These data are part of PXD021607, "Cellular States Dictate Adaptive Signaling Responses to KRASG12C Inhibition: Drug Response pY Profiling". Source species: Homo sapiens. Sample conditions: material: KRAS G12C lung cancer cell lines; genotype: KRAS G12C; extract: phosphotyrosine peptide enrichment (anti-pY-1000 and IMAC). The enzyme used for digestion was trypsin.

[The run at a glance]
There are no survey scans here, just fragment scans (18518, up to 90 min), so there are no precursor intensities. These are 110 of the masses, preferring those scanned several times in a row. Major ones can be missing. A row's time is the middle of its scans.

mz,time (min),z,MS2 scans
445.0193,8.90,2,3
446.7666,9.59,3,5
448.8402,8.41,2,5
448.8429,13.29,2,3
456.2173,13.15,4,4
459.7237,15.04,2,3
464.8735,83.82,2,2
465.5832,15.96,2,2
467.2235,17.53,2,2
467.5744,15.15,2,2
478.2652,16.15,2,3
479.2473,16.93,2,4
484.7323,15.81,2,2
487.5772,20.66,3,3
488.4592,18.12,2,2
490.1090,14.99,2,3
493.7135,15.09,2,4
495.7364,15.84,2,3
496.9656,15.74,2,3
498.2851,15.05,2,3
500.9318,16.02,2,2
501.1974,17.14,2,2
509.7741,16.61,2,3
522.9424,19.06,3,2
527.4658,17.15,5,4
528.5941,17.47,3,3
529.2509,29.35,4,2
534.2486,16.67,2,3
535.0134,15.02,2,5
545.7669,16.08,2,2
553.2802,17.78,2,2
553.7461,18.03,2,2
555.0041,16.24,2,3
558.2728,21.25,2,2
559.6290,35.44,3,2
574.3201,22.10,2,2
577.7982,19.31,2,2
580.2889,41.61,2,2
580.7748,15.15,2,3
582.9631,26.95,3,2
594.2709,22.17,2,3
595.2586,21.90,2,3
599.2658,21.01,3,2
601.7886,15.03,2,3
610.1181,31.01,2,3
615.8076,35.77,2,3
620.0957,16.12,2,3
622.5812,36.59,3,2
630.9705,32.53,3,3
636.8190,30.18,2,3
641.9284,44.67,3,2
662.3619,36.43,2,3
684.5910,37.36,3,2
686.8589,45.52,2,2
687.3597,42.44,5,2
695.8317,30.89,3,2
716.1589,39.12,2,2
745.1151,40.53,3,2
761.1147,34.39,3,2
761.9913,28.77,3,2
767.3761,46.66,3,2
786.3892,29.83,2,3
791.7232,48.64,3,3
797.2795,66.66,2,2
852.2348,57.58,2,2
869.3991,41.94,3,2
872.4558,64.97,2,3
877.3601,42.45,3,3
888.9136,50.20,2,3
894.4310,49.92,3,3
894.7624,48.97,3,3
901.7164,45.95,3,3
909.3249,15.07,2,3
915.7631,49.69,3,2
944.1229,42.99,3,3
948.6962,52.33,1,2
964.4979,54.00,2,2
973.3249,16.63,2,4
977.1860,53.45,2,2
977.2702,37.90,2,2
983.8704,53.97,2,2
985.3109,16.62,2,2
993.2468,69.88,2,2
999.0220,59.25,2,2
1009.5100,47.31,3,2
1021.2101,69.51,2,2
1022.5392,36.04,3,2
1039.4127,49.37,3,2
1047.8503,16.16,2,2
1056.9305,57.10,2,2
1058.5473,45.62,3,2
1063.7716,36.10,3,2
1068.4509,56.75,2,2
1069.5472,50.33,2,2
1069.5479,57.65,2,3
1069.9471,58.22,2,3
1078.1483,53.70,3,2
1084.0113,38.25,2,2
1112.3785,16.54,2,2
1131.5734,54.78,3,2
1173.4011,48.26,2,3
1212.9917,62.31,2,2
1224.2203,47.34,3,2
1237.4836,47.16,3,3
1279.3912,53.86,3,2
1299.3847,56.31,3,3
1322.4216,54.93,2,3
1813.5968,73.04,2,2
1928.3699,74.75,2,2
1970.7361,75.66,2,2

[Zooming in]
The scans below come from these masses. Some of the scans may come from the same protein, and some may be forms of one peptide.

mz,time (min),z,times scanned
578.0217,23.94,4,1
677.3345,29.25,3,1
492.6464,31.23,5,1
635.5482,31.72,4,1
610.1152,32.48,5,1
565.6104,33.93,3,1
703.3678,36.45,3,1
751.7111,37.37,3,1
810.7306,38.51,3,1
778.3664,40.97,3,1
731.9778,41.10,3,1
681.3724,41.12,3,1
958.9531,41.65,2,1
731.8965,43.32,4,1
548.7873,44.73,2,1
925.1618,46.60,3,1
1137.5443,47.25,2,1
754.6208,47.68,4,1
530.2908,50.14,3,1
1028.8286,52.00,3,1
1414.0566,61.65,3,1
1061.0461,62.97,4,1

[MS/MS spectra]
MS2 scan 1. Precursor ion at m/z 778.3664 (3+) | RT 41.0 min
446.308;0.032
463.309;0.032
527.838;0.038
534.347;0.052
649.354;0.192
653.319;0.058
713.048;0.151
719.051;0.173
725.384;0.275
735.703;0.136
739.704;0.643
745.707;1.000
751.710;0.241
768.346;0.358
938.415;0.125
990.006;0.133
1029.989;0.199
Peak annotations: p-H3PO4³⁺ = 745.707, b4 = 768.346, y6²⁺ = 649.354, b6-H3PO4 = 938.415, b3 = 653.319, y3 = 534.347, y4²⁺ = 446.308, y2 = 463.309
ID: [TMT6plex]-YMEDST[Phospho]YY[Phospho]K[TMT6plex]ASK[TMT6plex]
Est. probability: 40%
Also possible: [TMT6plex]-YMEDST[Phospho]Y[Phospho]YK[TMT6plex]ASK[TMT6plex] (25%); [TMT6plex]-YMEDSTY[Phospho]Y[Phospho]K[TMT6plex]ASK[TMT6plex] (10%); [TMT6plex]-YMEDS[Phospho]TY[Phospho]YK[TMT6plex]ASK[TMT6plex] (10%)
Same sequence; the site is what is uncertain.
From: Focal adhesion kinase 1 (PTK2, Q05397)

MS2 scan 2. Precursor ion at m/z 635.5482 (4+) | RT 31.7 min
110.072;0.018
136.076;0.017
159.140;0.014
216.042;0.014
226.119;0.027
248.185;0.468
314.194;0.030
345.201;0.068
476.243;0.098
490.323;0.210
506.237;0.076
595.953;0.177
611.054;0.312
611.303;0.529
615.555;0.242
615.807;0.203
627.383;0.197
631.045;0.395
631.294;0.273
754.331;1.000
Peak annotations: b4 = 754.331, a3 = 611.303, p-H2O⁴⁺ = 631.045, p-H3PO4⁴⁺ = 611.054, p-NH3⁴⁺ = 631.294, y2 = 490.323, y3 = 627.383, y9³⁺ = 595.953, b2 = 476.243, b1 = 345.201, y3²⁺ = 314.194, H immonium = 110.072, Y immonium = 136.076, Y(ph) immonium = 216.042
ID: [TMT6plex]-DMYDK[TMT6plex]EY[Phospho]Y[Phospho]SVHNK[TMT6plex]
Est. probability: 55%
Also possible: [TMT6plex]-DMYDK[TMT6plex]EYY[Phospho]S[Phospho]VHNK[TMT6plex] (10%); [TMT6plex]-DMYDK[TMT6plex]EY[Phospho]YS[Phospho]VHNK[TMT6plex] (10%); [TMT6plex]-DMY[Phospho]DK[TMT6plex]EYY[Phospho]SVHNK[TMT6plex] (5%); something else (20%)
Same sequence; the site is what is uncertain.
From: Hepatocyte growth factor receptor (MET, P08581), if the peptide is right

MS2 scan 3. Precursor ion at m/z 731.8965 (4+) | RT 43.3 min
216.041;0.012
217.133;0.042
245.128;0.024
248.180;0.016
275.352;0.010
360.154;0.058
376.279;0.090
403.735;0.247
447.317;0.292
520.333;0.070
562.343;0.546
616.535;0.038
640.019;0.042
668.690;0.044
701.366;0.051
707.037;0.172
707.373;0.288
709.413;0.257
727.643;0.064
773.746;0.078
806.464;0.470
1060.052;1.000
Peak annotations: b12²⁺ = 1060.052, y3 = 562.343, y5 = 806.464, y2 = 447.317, b12³⁺ isotope = 707.373, y4 = 709.413, y5²⁺ = 403.735, b12³⁺ = 707.037, y1 = 376.279, b8³⁺ = 520.333, p-NH3⁴⁺ = 727.643, internal DPF = 360.154, b11³⁺ = 668.690, internal PF-CO = 217.133, internal PF = 245.128, Y(ph) immonium = 216.041
ID: [TMT6plex]-K[TMT6plex]DK[TMT6plex]VTIADDY[Phospho]SDPFDAK[TMT6plex]
Est. probability: 75%
Also possible: [TMT6plex]-K[TMT6plex]DK[TMT6plex]VT[Phospho]IADDYSDPFDAK[TMT6plex] (5%); [TMT6plex]-K[TMT6plex]DK[TMT6plex]VTIADDYS[Phospho]DPFDAK[TMT6plex] (5%)
Same sequence; the site is what is uncertain.
From: SH2 domain-containing adapter protein B (SHB, Q15464)

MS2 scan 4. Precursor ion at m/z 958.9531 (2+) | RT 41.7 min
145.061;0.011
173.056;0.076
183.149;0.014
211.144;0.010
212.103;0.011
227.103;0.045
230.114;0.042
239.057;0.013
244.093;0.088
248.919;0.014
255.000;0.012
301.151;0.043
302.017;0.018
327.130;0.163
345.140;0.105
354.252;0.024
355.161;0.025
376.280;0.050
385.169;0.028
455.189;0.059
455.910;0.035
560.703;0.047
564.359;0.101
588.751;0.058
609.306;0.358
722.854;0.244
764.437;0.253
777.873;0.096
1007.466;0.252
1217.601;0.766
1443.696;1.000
Peak annotations: no assignments
ID: unassigned

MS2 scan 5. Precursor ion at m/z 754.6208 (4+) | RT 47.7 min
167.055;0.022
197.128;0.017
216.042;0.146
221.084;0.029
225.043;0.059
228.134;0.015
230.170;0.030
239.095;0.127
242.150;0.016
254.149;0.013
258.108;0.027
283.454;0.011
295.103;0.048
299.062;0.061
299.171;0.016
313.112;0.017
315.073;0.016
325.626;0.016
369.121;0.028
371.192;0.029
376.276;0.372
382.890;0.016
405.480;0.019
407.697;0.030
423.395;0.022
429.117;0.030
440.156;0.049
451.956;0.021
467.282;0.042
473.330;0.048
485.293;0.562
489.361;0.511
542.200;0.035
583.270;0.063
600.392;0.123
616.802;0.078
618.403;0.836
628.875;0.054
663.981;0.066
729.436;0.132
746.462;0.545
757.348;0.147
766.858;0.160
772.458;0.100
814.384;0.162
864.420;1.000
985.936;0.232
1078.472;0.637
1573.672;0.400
Peak annotations: y3 = 618.403, b17²⁺ = 1078.472, b3-H3PO4 = 485.293, y4 = 746.462, y2 = 489.361, y1 = 376.276, b15²⁺ = 985.936, b12-H3PO4²⁺ = 757.348, y4-NH3 = 729.436, y3-H2O = 600.392, b9²⁺ = 616.802, b3 = 583.270, whole tag = 230.170, internal LQE = 371.192, internal QE = 258.108, internal PV = 197.128, internal LQ = 242.150, internal ANL = 299.171, internal NL = 228.134
ID: [TMT6plex]-ATT[Phospho]PPNQGRPDS[Phospho]PVYANLQELK[TMT6plex] as its M+1 isotope
Est. probability: 25%
Also possible: [TMT6plex]-ATT[Phospho]PPNQGRPDSPVY[Phospho]ANLQELK[TMT6plex] as its M+1 isotope (25%); [TMT6plex]-AT[Phospho]TPPNQGRPDSPVY[Phospho]AN[Deamidated]LQELK[TMT6plex] (15%); [TMT6plex]-AT[Phospho]TPPNQGRPDS[Phospho]PVYANLQELK[TMT6plex] as its M+1 isotope (10%); something else (25%)
From: Rho GTPase-activating protein 12 (ARHGAP12, Q8IWW6), if the peptide is right

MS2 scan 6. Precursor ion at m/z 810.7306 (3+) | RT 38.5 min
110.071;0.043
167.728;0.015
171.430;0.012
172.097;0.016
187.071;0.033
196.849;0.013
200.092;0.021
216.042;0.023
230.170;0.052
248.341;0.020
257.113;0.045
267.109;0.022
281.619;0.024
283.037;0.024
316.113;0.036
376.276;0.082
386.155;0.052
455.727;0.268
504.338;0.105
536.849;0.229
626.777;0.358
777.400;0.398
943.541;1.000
Peak annotations: no assignments
ID: unidentified

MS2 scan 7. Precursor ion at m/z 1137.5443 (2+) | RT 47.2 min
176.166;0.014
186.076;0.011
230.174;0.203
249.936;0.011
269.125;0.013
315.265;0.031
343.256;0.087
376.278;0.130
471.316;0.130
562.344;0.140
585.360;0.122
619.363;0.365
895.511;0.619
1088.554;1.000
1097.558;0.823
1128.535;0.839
Peak annotations: p-H3PO4²⁺ = 1088.554, p-H2O²⁺ = 1128.535, y6 = 895.511, y4 = 619.363, whole tag = 230.174, y3 = 562.344, y1 = 376.278, b2 = 471.316, b3 = 585.360, b1 = 343.256, a1 = 315.265
ID: [TMT6plex]-IQNTGDY[Phospho]YDLYGGEK[TMT6plex]
Est. probability: 75%
Also possible: [TMT6plex]-IQNTGDYY[Phospho]DLYGGEK[TMT6plex] (20%); [TMT6plex]-IQNT[Phospho]GDYYDLYGGEK[TMT6plex] (5%)
Same sequence; the site is what is uncertain.
From: Tyrosine-protein phosphatase non-receptor type 11 (PTPN11, Q06124)

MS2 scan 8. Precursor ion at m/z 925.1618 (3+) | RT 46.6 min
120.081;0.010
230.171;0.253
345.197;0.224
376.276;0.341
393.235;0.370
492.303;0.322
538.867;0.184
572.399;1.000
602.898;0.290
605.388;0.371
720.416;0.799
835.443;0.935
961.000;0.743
Peak annotations: y3 = 572.399, b5 = 835.443, b4 = 720.416, y13-NH3²⁺ = 961.000, b3 = 605.388, b1 = 393.235, y1 = 376.276, b2 = 492.303, y7²⁺ = 602.898, whole tag = 230.171, y5²⁺ = 538.867, F immonium = 120.081
ID: [TMT6plex]-YVLDDQY[Phospho]TSSSGAK[TMT6plex]FPVK[TMT6plex] as its M+1 isotope
Est. probability: 50%
Also possible: [TMT6plex]-YVLDDQYTSSS[Phospho]GAK[TMT6plex]FPVK[TMT6plex] as its M+1 isotope (10%); [TMT6plex]-YVLDDQYTS[Phospho]SSGAK[TMT6plex]FPVK[TMT6plex] as its M+1 isotope (10%); [TMT6plex]-YVLDDQYTSS[Phospho]SGAK[TMT6plex]FPVK[TMT6plex] as its M+1 isotope (10%); something else (20%)
Same sequence; the site is what is uncertain.
From: Tyrosine-protein kinase Tec (TEC, P42680), if the peptide is right

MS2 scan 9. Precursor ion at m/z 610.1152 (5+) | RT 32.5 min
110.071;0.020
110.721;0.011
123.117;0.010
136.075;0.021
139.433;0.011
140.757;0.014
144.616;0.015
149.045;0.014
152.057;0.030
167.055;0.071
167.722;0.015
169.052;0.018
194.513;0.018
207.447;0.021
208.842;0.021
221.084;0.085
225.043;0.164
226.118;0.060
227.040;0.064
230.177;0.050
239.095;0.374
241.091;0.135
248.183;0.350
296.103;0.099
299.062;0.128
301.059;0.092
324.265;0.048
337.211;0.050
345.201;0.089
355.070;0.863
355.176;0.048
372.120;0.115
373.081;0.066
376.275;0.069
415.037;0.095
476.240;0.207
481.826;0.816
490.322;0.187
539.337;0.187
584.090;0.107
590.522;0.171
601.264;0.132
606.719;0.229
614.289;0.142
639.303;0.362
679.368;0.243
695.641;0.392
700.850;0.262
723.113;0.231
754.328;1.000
Peak annotations: b4 = 754.328, internal EY[Phospho]-H2O = 355.070, y5²⁺ = 481.826, b12³⁺ = 695.641, b3 = 639.303, p-NH3⁵⁺ = 606.719, b2 = 476.240, y6²⁺ = 539.337, p-H3PO4⁵⁺ = 590.522, b1 = 345.201, y1 = 376.275, internal EY[Phospho] = 373.081, Y immonium = 136.075, H immonium = 110.071
ID: [TMT6plex]-DMYDK[TMT6plex]EY[Phospho]YSVHN[Deamidated]K[TMT6plex]TGAK[TMT6plex]
Est. probability: 25%
Also possible: something else (75%)
From: Hepatocyte growth factor receptor (MET, P08581), if the peptide is right

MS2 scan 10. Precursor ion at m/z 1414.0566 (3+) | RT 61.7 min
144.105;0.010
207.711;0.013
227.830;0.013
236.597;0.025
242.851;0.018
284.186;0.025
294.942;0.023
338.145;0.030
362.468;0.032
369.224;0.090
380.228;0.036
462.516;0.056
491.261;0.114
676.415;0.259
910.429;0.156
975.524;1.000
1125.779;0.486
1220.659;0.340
Peak annotations: y20²⁺ = 975.524, y12 = 1220.659, y6 = 676.415, internal PPPAQ = 491.261, y3 = 369.224
ID: [TMT6plex]-AFMPSILQNETY[Phospho]GALLSGSPPPAQPAAPSTTSAPPLPPR as its M+1 isotope
Est. probability: 25%
Also possible: [TMT6plex]-AFMPSILQNETYGALLSGS[Phospho]PPPAQPAAPSTTSAPPLPPR as its M+1 isotope (20%); [TMT6plex]-AFMPS[Phospho]ILQNETYGALLSGSPPPAQPAAPSTTSAPPLPPR as its M+1 isotope (5%); something else (50%)
Same sequence; the site is what is uncertain.
From: Arf-GAP with SH3 domain, ANK repeat and PH domain-containing protein 2 (ASAP2, O43150), if the peptide is right

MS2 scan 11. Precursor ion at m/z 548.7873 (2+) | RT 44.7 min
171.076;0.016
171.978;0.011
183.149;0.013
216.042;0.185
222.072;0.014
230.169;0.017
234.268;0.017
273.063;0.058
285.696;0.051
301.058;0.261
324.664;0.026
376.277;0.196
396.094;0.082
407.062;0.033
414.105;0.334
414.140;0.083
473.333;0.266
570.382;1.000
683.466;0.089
Peak annotations: y3 = 570.382, b3 = 414.105, y2 = 473.333, internal GY[Phospho] = 301.058, y1 = 376.277, Y(ph) immonium = 216.042, y4 = 683.466, internal GY[Phospho]L = 414.140, b3-H2O = 396.094, internal GY[Phospho]-CO = 273.063, whole tag = 230.169, b2 = 171.076
ID: [Acetyl]-AGY[Phospho]LPPK[TMT6plex]
Est. probability: 99%
From: Phospholipid scramblase 3 (PLSCR3, Q9NRY6)

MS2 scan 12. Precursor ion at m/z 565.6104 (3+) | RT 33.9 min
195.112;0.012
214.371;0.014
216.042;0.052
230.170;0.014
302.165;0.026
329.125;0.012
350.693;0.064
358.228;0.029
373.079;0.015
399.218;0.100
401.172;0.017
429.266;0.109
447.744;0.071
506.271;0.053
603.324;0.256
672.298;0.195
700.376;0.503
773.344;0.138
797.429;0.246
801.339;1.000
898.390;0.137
Peak annotations: b4 = 801.339, y6 = 700.376, y5 = 603.324, y7 = 797.429, b3 = 672.298, a4 = 773.344, b5 = 898.390, b2 = 429.266, y7²⁺ = 399.218, y8²⁺ = 447.744, y6²⁺ = 350.693, y4 = 506.271, Y(ph) immonium = 216.042, b1 = 358.228, y5²⁺ = 302.165, internal Y[Phospho]E = 373.079, whole tag = 230.170, internal PP = 195.112
ID: [TMT6plex]-QAY[Phospho]EPPPPPAYR
Est. probability: 99%
From: Thyroid receptor-interacting protein 6 (TRIP6, Q15654)

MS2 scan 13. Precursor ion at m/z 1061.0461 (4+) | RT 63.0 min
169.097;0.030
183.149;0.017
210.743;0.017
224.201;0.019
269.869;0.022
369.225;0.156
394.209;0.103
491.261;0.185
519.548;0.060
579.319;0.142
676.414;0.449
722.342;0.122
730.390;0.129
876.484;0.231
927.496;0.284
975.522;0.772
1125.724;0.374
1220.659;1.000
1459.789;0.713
Peak annotations: y12 = 1220.659, y20²⁺ = 975.522, y15 = 1459.789, y6 = 676.414, b6 = 876.484, internal PPPAQ = 491.261, y3 = 369.225, b3 = 579.319, y15²⁺ = 730.390, internal PPAQ = 394.209, internal PA = 169.097
ID: [TMT6plex]-AFMPSILQNETY[Phospho]GALLSGSPPPAQPAAPSTTSAPPLPPR as its M+2 isotope
Est. probability: 50%
Also possible: something else (50%)
From: Arf-GAP with SH3 domain, ANK repeat and PH domain-containing protein 2 (ASAP2, O43150), if the peptide is right

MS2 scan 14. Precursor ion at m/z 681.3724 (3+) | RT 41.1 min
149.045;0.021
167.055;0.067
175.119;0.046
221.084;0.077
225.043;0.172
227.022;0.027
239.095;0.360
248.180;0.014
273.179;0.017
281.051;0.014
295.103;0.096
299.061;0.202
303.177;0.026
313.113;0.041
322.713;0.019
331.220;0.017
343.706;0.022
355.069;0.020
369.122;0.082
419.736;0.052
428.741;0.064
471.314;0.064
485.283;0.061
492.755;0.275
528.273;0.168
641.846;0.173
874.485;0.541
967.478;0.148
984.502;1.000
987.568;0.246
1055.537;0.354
Peak annotations: y7 = 984.502, b6 = 874.485, y8 = 1055.537, y7²⁺ = 492.755, b7 = 987.568, y8²⁺ = 528.273, y7-NH3 = 967.478, b2 = 471.314, y1 = 175.119, y5²⁺ = 322.713, y4²⁺ = 273.179, y2 = 331.220
ID: [TMT6plex]-LQQSSTIAPY[Phospho]VTLRR
Est. probability: 99%
From: Pleckstrin homology domain-containing family A member 7 (PLEKHA7, Q6IQ23)

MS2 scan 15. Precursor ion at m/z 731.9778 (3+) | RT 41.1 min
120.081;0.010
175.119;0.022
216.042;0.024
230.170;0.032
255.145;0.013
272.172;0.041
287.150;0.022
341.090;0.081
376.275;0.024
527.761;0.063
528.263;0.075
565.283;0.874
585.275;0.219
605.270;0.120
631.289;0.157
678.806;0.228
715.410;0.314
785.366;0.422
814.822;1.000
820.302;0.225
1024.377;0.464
Peak annotations: y13²⁺ = 814.822, b3 = 565.283, y8 = 1024.377, y6-H2O = 820.302, b8²⁺ = 585.275, b7²⁺ isotope = 528.263, b7²⁺ = 527.761, whole tag = 230.170, Y(ph) immonium = 216.042, y1 = 175.119, F immonium = 120.081
ID: [TMT6plex]-YGDFRADDADEFGY[Phospho]SR as its M+1 isotope
Est. probability: 90%
From: Staphylococcal nuclease domain-containing protein 1 (SND1, Q7KZF4)

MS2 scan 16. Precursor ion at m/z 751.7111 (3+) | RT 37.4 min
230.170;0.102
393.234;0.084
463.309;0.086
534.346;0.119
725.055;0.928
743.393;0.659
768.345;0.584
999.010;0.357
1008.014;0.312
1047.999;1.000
Peak annotations: y8²⁺ = 743.393, b4 = 768.345, y3 = 534.346, whole tag = 230.170, y2 = 463.309, b1 = 393.234
ID: [TMT6plex]-YMEDSTY[Phospho]YK[TMT6plex]ASK[TMT6plex]
Est. probability: 50%
Also possible: [TMT6plex]-YMEDSTYY[Phospho]K[TMT6plex]ASK[TMT6plex] (35%); something else (15%)
Same sequence; the site is what is uncertain.
From: Focal adhesion kinase 1 (PTK2, Q05397)

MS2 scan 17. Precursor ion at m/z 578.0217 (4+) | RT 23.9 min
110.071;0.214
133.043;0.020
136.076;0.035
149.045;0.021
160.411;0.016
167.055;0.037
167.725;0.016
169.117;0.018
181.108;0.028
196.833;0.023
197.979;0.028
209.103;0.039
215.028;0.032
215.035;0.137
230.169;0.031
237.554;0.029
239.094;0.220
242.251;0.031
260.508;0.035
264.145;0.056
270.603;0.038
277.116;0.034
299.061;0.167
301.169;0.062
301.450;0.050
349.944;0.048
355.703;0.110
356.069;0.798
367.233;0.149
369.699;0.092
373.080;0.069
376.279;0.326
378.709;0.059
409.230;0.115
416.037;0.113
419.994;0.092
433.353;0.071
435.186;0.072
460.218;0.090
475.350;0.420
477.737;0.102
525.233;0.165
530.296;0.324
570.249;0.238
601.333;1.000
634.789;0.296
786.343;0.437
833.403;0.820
Peak annotations: b3 = 601.333, y4 = 833.403, y11²⁺ = 786.343, y2 = 475.350, y1 = 376.279, b2 = 530.296, b9²⁺ = 634.789, y12³⁺ = 570.249, H immonium = 110.071, b1 = 367.233, b6²⁺ = 477.737, b4²⁺ = 369.699, b3²⁺ = 301.169, internal AH = 209.103, Y immonium = 136.076, whole tag = 230.169, internal AH-CO = 181.108, C(cam) immonium = 133.043
ID: [TMT6plex]-HYAHTDC[Carbamidomethyl]PGHADY[Phospho]VK[TMT6plex]
Est. probability: 99%
From: Elongation factor Tu, mitochondrial (TUFM, P49411)

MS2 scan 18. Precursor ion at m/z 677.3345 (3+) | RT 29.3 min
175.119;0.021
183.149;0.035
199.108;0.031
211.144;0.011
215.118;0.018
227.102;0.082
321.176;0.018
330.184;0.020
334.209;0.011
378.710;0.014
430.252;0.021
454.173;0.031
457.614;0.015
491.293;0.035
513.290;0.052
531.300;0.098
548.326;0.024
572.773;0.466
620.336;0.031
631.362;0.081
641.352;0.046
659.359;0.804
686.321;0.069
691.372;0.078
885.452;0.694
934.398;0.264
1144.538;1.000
Peak annotations: no assignments
ID: no confident match

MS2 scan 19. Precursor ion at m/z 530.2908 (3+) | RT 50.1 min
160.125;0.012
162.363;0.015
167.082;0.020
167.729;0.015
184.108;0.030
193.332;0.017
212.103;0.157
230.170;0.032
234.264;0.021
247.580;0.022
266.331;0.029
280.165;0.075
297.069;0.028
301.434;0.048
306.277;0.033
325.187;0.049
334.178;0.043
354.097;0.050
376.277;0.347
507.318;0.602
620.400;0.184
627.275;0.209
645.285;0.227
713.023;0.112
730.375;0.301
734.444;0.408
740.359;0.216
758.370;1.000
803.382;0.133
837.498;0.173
Peak annotations: b4 = 758.370, y2 = 507.318, y4 = 734.444, y1 = 376.277, a4 = 730.375, b3 = 645.285, b4-H2O = 740.359, b3-H2O = 627.275, y3 = 620.400, internal PN = 212.103, internal LPN = 325.187, whole tag = 230.170, internal PN-CO = 184.108
ID: [TMT6plex]-Y[Phospho]ATLPNIMK[TMT6plex]
Est. probability: 99%
From: Electron transfer flavoprotein subunit beta (ETFB, P38117)

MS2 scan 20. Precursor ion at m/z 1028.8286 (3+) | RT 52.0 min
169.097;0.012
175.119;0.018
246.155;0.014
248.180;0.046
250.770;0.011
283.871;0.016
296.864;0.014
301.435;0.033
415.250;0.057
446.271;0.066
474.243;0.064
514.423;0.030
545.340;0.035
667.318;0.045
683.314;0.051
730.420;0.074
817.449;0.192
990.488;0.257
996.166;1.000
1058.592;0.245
Peak annotations: y10 = 1058.592, y8 = 817.449, y7 = 730.420, y4 = 446.271, b2 = 474.243, y5 = 545.340, y1 = 175.119, y2 = 246.155
ID: [TMT6plex]-EDRPISFY[Phospho]QLGS[Phospho]NQLQSNAVSLAR as its M+2 isotope
Est. probability: 40%
Also possible: [TMT6plex]-EDRPIS[Phospho]FY[Phospho]QLGSNQLQSNAVSLAR as its M+2 isotope (40%); [TMT6plex]-EDRPIS[Phospho]FYQLGS[Phospho]NQLQSNAVSLAR as its M+2 isotope (5%)
Same sequence; the site is what is uncertain.
From: Arf-GAP with SH3 domain, ANK repeat and PH domain-containing protein 2 (ASAP2, O43150)

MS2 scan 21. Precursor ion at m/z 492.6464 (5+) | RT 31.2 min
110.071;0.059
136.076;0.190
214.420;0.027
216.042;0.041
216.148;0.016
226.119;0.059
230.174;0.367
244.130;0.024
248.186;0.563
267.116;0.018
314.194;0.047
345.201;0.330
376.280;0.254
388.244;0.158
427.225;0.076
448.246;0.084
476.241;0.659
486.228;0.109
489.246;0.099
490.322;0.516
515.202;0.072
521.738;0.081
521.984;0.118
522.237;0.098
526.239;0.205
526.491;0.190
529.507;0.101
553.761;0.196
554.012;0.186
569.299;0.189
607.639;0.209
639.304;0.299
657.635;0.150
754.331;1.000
Peak annotations: b4 = 754.331, b2 = 476.241, y2 = 490.322, b1 = 345.201, b3 = 639.304, y1 = 376.280, y10³⁺ = 607.639, Y immonium = 136.076, y9³⁺ = 569.299, p-NH3⁵⁺ = 489.246, a2 = 448.246, H immonium = 110.071, y3²⁺ = 314.194, Y(ph) immonium = 216.042
ID: [TMT6plex]-DMYDK[TMT6plex]EYY[Phospho]SVHNK[TMT6plex]
Est. probability: 45%
Also possible: [TMT6plex]-DMYDK[TMT6plex]EY[Phospho]YSVHNK[TMT6plex] (40%); [TMT6plex]-DMYDK[TMT6plex]EYYS[Phospho]VHNK[TMT6plex] (10%)
Same sequence; the site is what is uncertain.
From: Hepatocyte growth factor receptor (MET, P08581)

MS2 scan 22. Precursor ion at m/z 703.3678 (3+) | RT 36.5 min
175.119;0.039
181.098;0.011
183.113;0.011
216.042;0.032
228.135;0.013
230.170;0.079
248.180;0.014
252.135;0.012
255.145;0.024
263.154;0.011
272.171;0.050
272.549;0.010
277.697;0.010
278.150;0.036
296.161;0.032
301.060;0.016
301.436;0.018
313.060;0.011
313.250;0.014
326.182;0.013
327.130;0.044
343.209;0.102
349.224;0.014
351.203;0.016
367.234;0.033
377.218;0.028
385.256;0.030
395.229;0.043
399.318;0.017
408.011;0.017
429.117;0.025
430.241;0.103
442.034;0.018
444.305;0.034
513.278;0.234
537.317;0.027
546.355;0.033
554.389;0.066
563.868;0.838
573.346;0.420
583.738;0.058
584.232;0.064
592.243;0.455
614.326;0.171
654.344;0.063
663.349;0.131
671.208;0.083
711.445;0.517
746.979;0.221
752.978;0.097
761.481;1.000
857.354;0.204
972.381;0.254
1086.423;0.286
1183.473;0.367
Peak annotations: b5 = 761.481, y4 = 430.241, y3 = 343.209, whole tag = 230.170, y2 = 272.171, y1 = 175.119, y2-NH3 = 255.145, y3-NH3 = 326.182
ID: [TMT6plex]-HPLLALSTNNC[Carbamidomethyl]NNSAPR
Est. probability: 85%
Also possible: something else (15%)
From: Uncharacterized protein KIAA1614 (KIAA1614, Q5VZ46)

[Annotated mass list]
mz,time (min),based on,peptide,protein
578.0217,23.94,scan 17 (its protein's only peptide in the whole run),[TMT6plex]-HYAHTDC[Carbamidomethyl]PGHADY[Phospho]VK[TMT6plex],TUFM (rests on one peptide)
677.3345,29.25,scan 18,unknown,-
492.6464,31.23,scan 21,[TMT6plex]-DMYDK[TMT6plex]EYY[Phospho]SVHNK[TMT6plex] (site uncertain),MET
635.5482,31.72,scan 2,[TMT6plex]-DMYDK[TMT6plex]EY[Phospho]Y[Phospho]SVHNK[TMT6plex] (uncertain),"MET, if the peptide is right"
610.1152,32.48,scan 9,[TMT6plex]-DMYDK[TMT6plex]EY[Phospho]YSVHN[Deamidated]K[TMT6plex]TGAK[TMT6plex] (only a guess),"MET, if the peptide is right"
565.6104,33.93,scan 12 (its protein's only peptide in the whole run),[TMT6plex]-QAY[Phospho]EPPPPPAYR,TRIP6 (rests on one peptide)
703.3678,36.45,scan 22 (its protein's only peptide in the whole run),[TMT6plex]-HPLLALSTNNC[Carbamidomethyl]NNSAPR,KIAA1614 (rests on one peptide)
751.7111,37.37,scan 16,[TMT6plex]-YMEDSTY[Phospho]YK[TMT6plex]ASK[TMT6plex] (site uncertain),PTK2
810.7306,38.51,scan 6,unknown,-
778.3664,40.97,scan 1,[TMT6plex]-YMEDST[Phospho]YY[Phospho]K[TMT6plex]ASK[TMT6plex] (site uncertain),PTK2
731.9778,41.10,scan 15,[TMT6plex]-YGDFRADDADEFGY[Phospho]SR as its M+1 isotope,SND1
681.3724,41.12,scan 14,[TMT6plex]-LQQSSTIAPY[Phospho]VTLRR,PLEKHA7
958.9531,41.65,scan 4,unknown,-
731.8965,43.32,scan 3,[TMT6plex]-K[TMT6plex]DK[TMT6plex]VTIADDY[Phospho]SDPFDAK[TMT6plex] (site uncertain),SHB
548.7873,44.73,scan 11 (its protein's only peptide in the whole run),[Acetyl]-AGY[Phospho]LPPK[TMT6plex],PLSCR3 (rests on one peptide)
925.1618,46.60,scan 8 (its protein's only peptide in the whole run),[TMT6plex]-YVLDDQY[Phospho]TSSSGAK[TMT6plex]FPVK[TMT6plex] as its M+1 isotope (only a guess),"TEC, if the peptide is right (rests on one peptide)"
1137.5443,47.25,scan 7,[TMT6plex]-IQNTGDY[Phospho]YDLYGGEK[TMT6plex] (site uncertain),PTPN11
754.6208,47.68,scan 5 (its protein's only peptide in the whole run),[TMT6plex]-ATT[Phospho]PPNQGRPDS[Phospho]PVYANLQELK[TMT6plex] as its M+1 isotope (only a guess),"ARHGAP12, if the peptide is right (rests on one peptide)"
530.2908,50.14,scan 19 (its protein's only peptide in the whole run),[TMT6plex]-Y[Phospho]ATLPNIMK[TMT6plex],ETFB (rests on one peptide)
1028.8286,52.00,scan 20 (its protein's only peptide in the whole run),[TMT6plex]-EDRPISFY[Phospho]QLGS[Phospho]NQLQSNAVSLAR as its M+2 isotope (site uncertain),ASAP2 (rests on one peptide)
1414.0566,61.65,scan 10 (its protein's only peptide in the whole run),[TMT6plex]-AFMPSILQNETY[Phospho]GALLSGSPPPAQPAAPSTTSAPPLPPR as its M+1 isotope (only a guess),"ASAP2, if the peptide is right (rests on one peptide)"
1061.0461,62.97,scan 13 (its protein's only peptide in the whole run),[TMT6plex]-AFMPSILQNETY[Phospho]GALLSGSPPPAQPAAPSTTSAPPLPPR as its M+2 isotope (only a guess),"ASAP2, if the peptide is right (rests on one peptide)"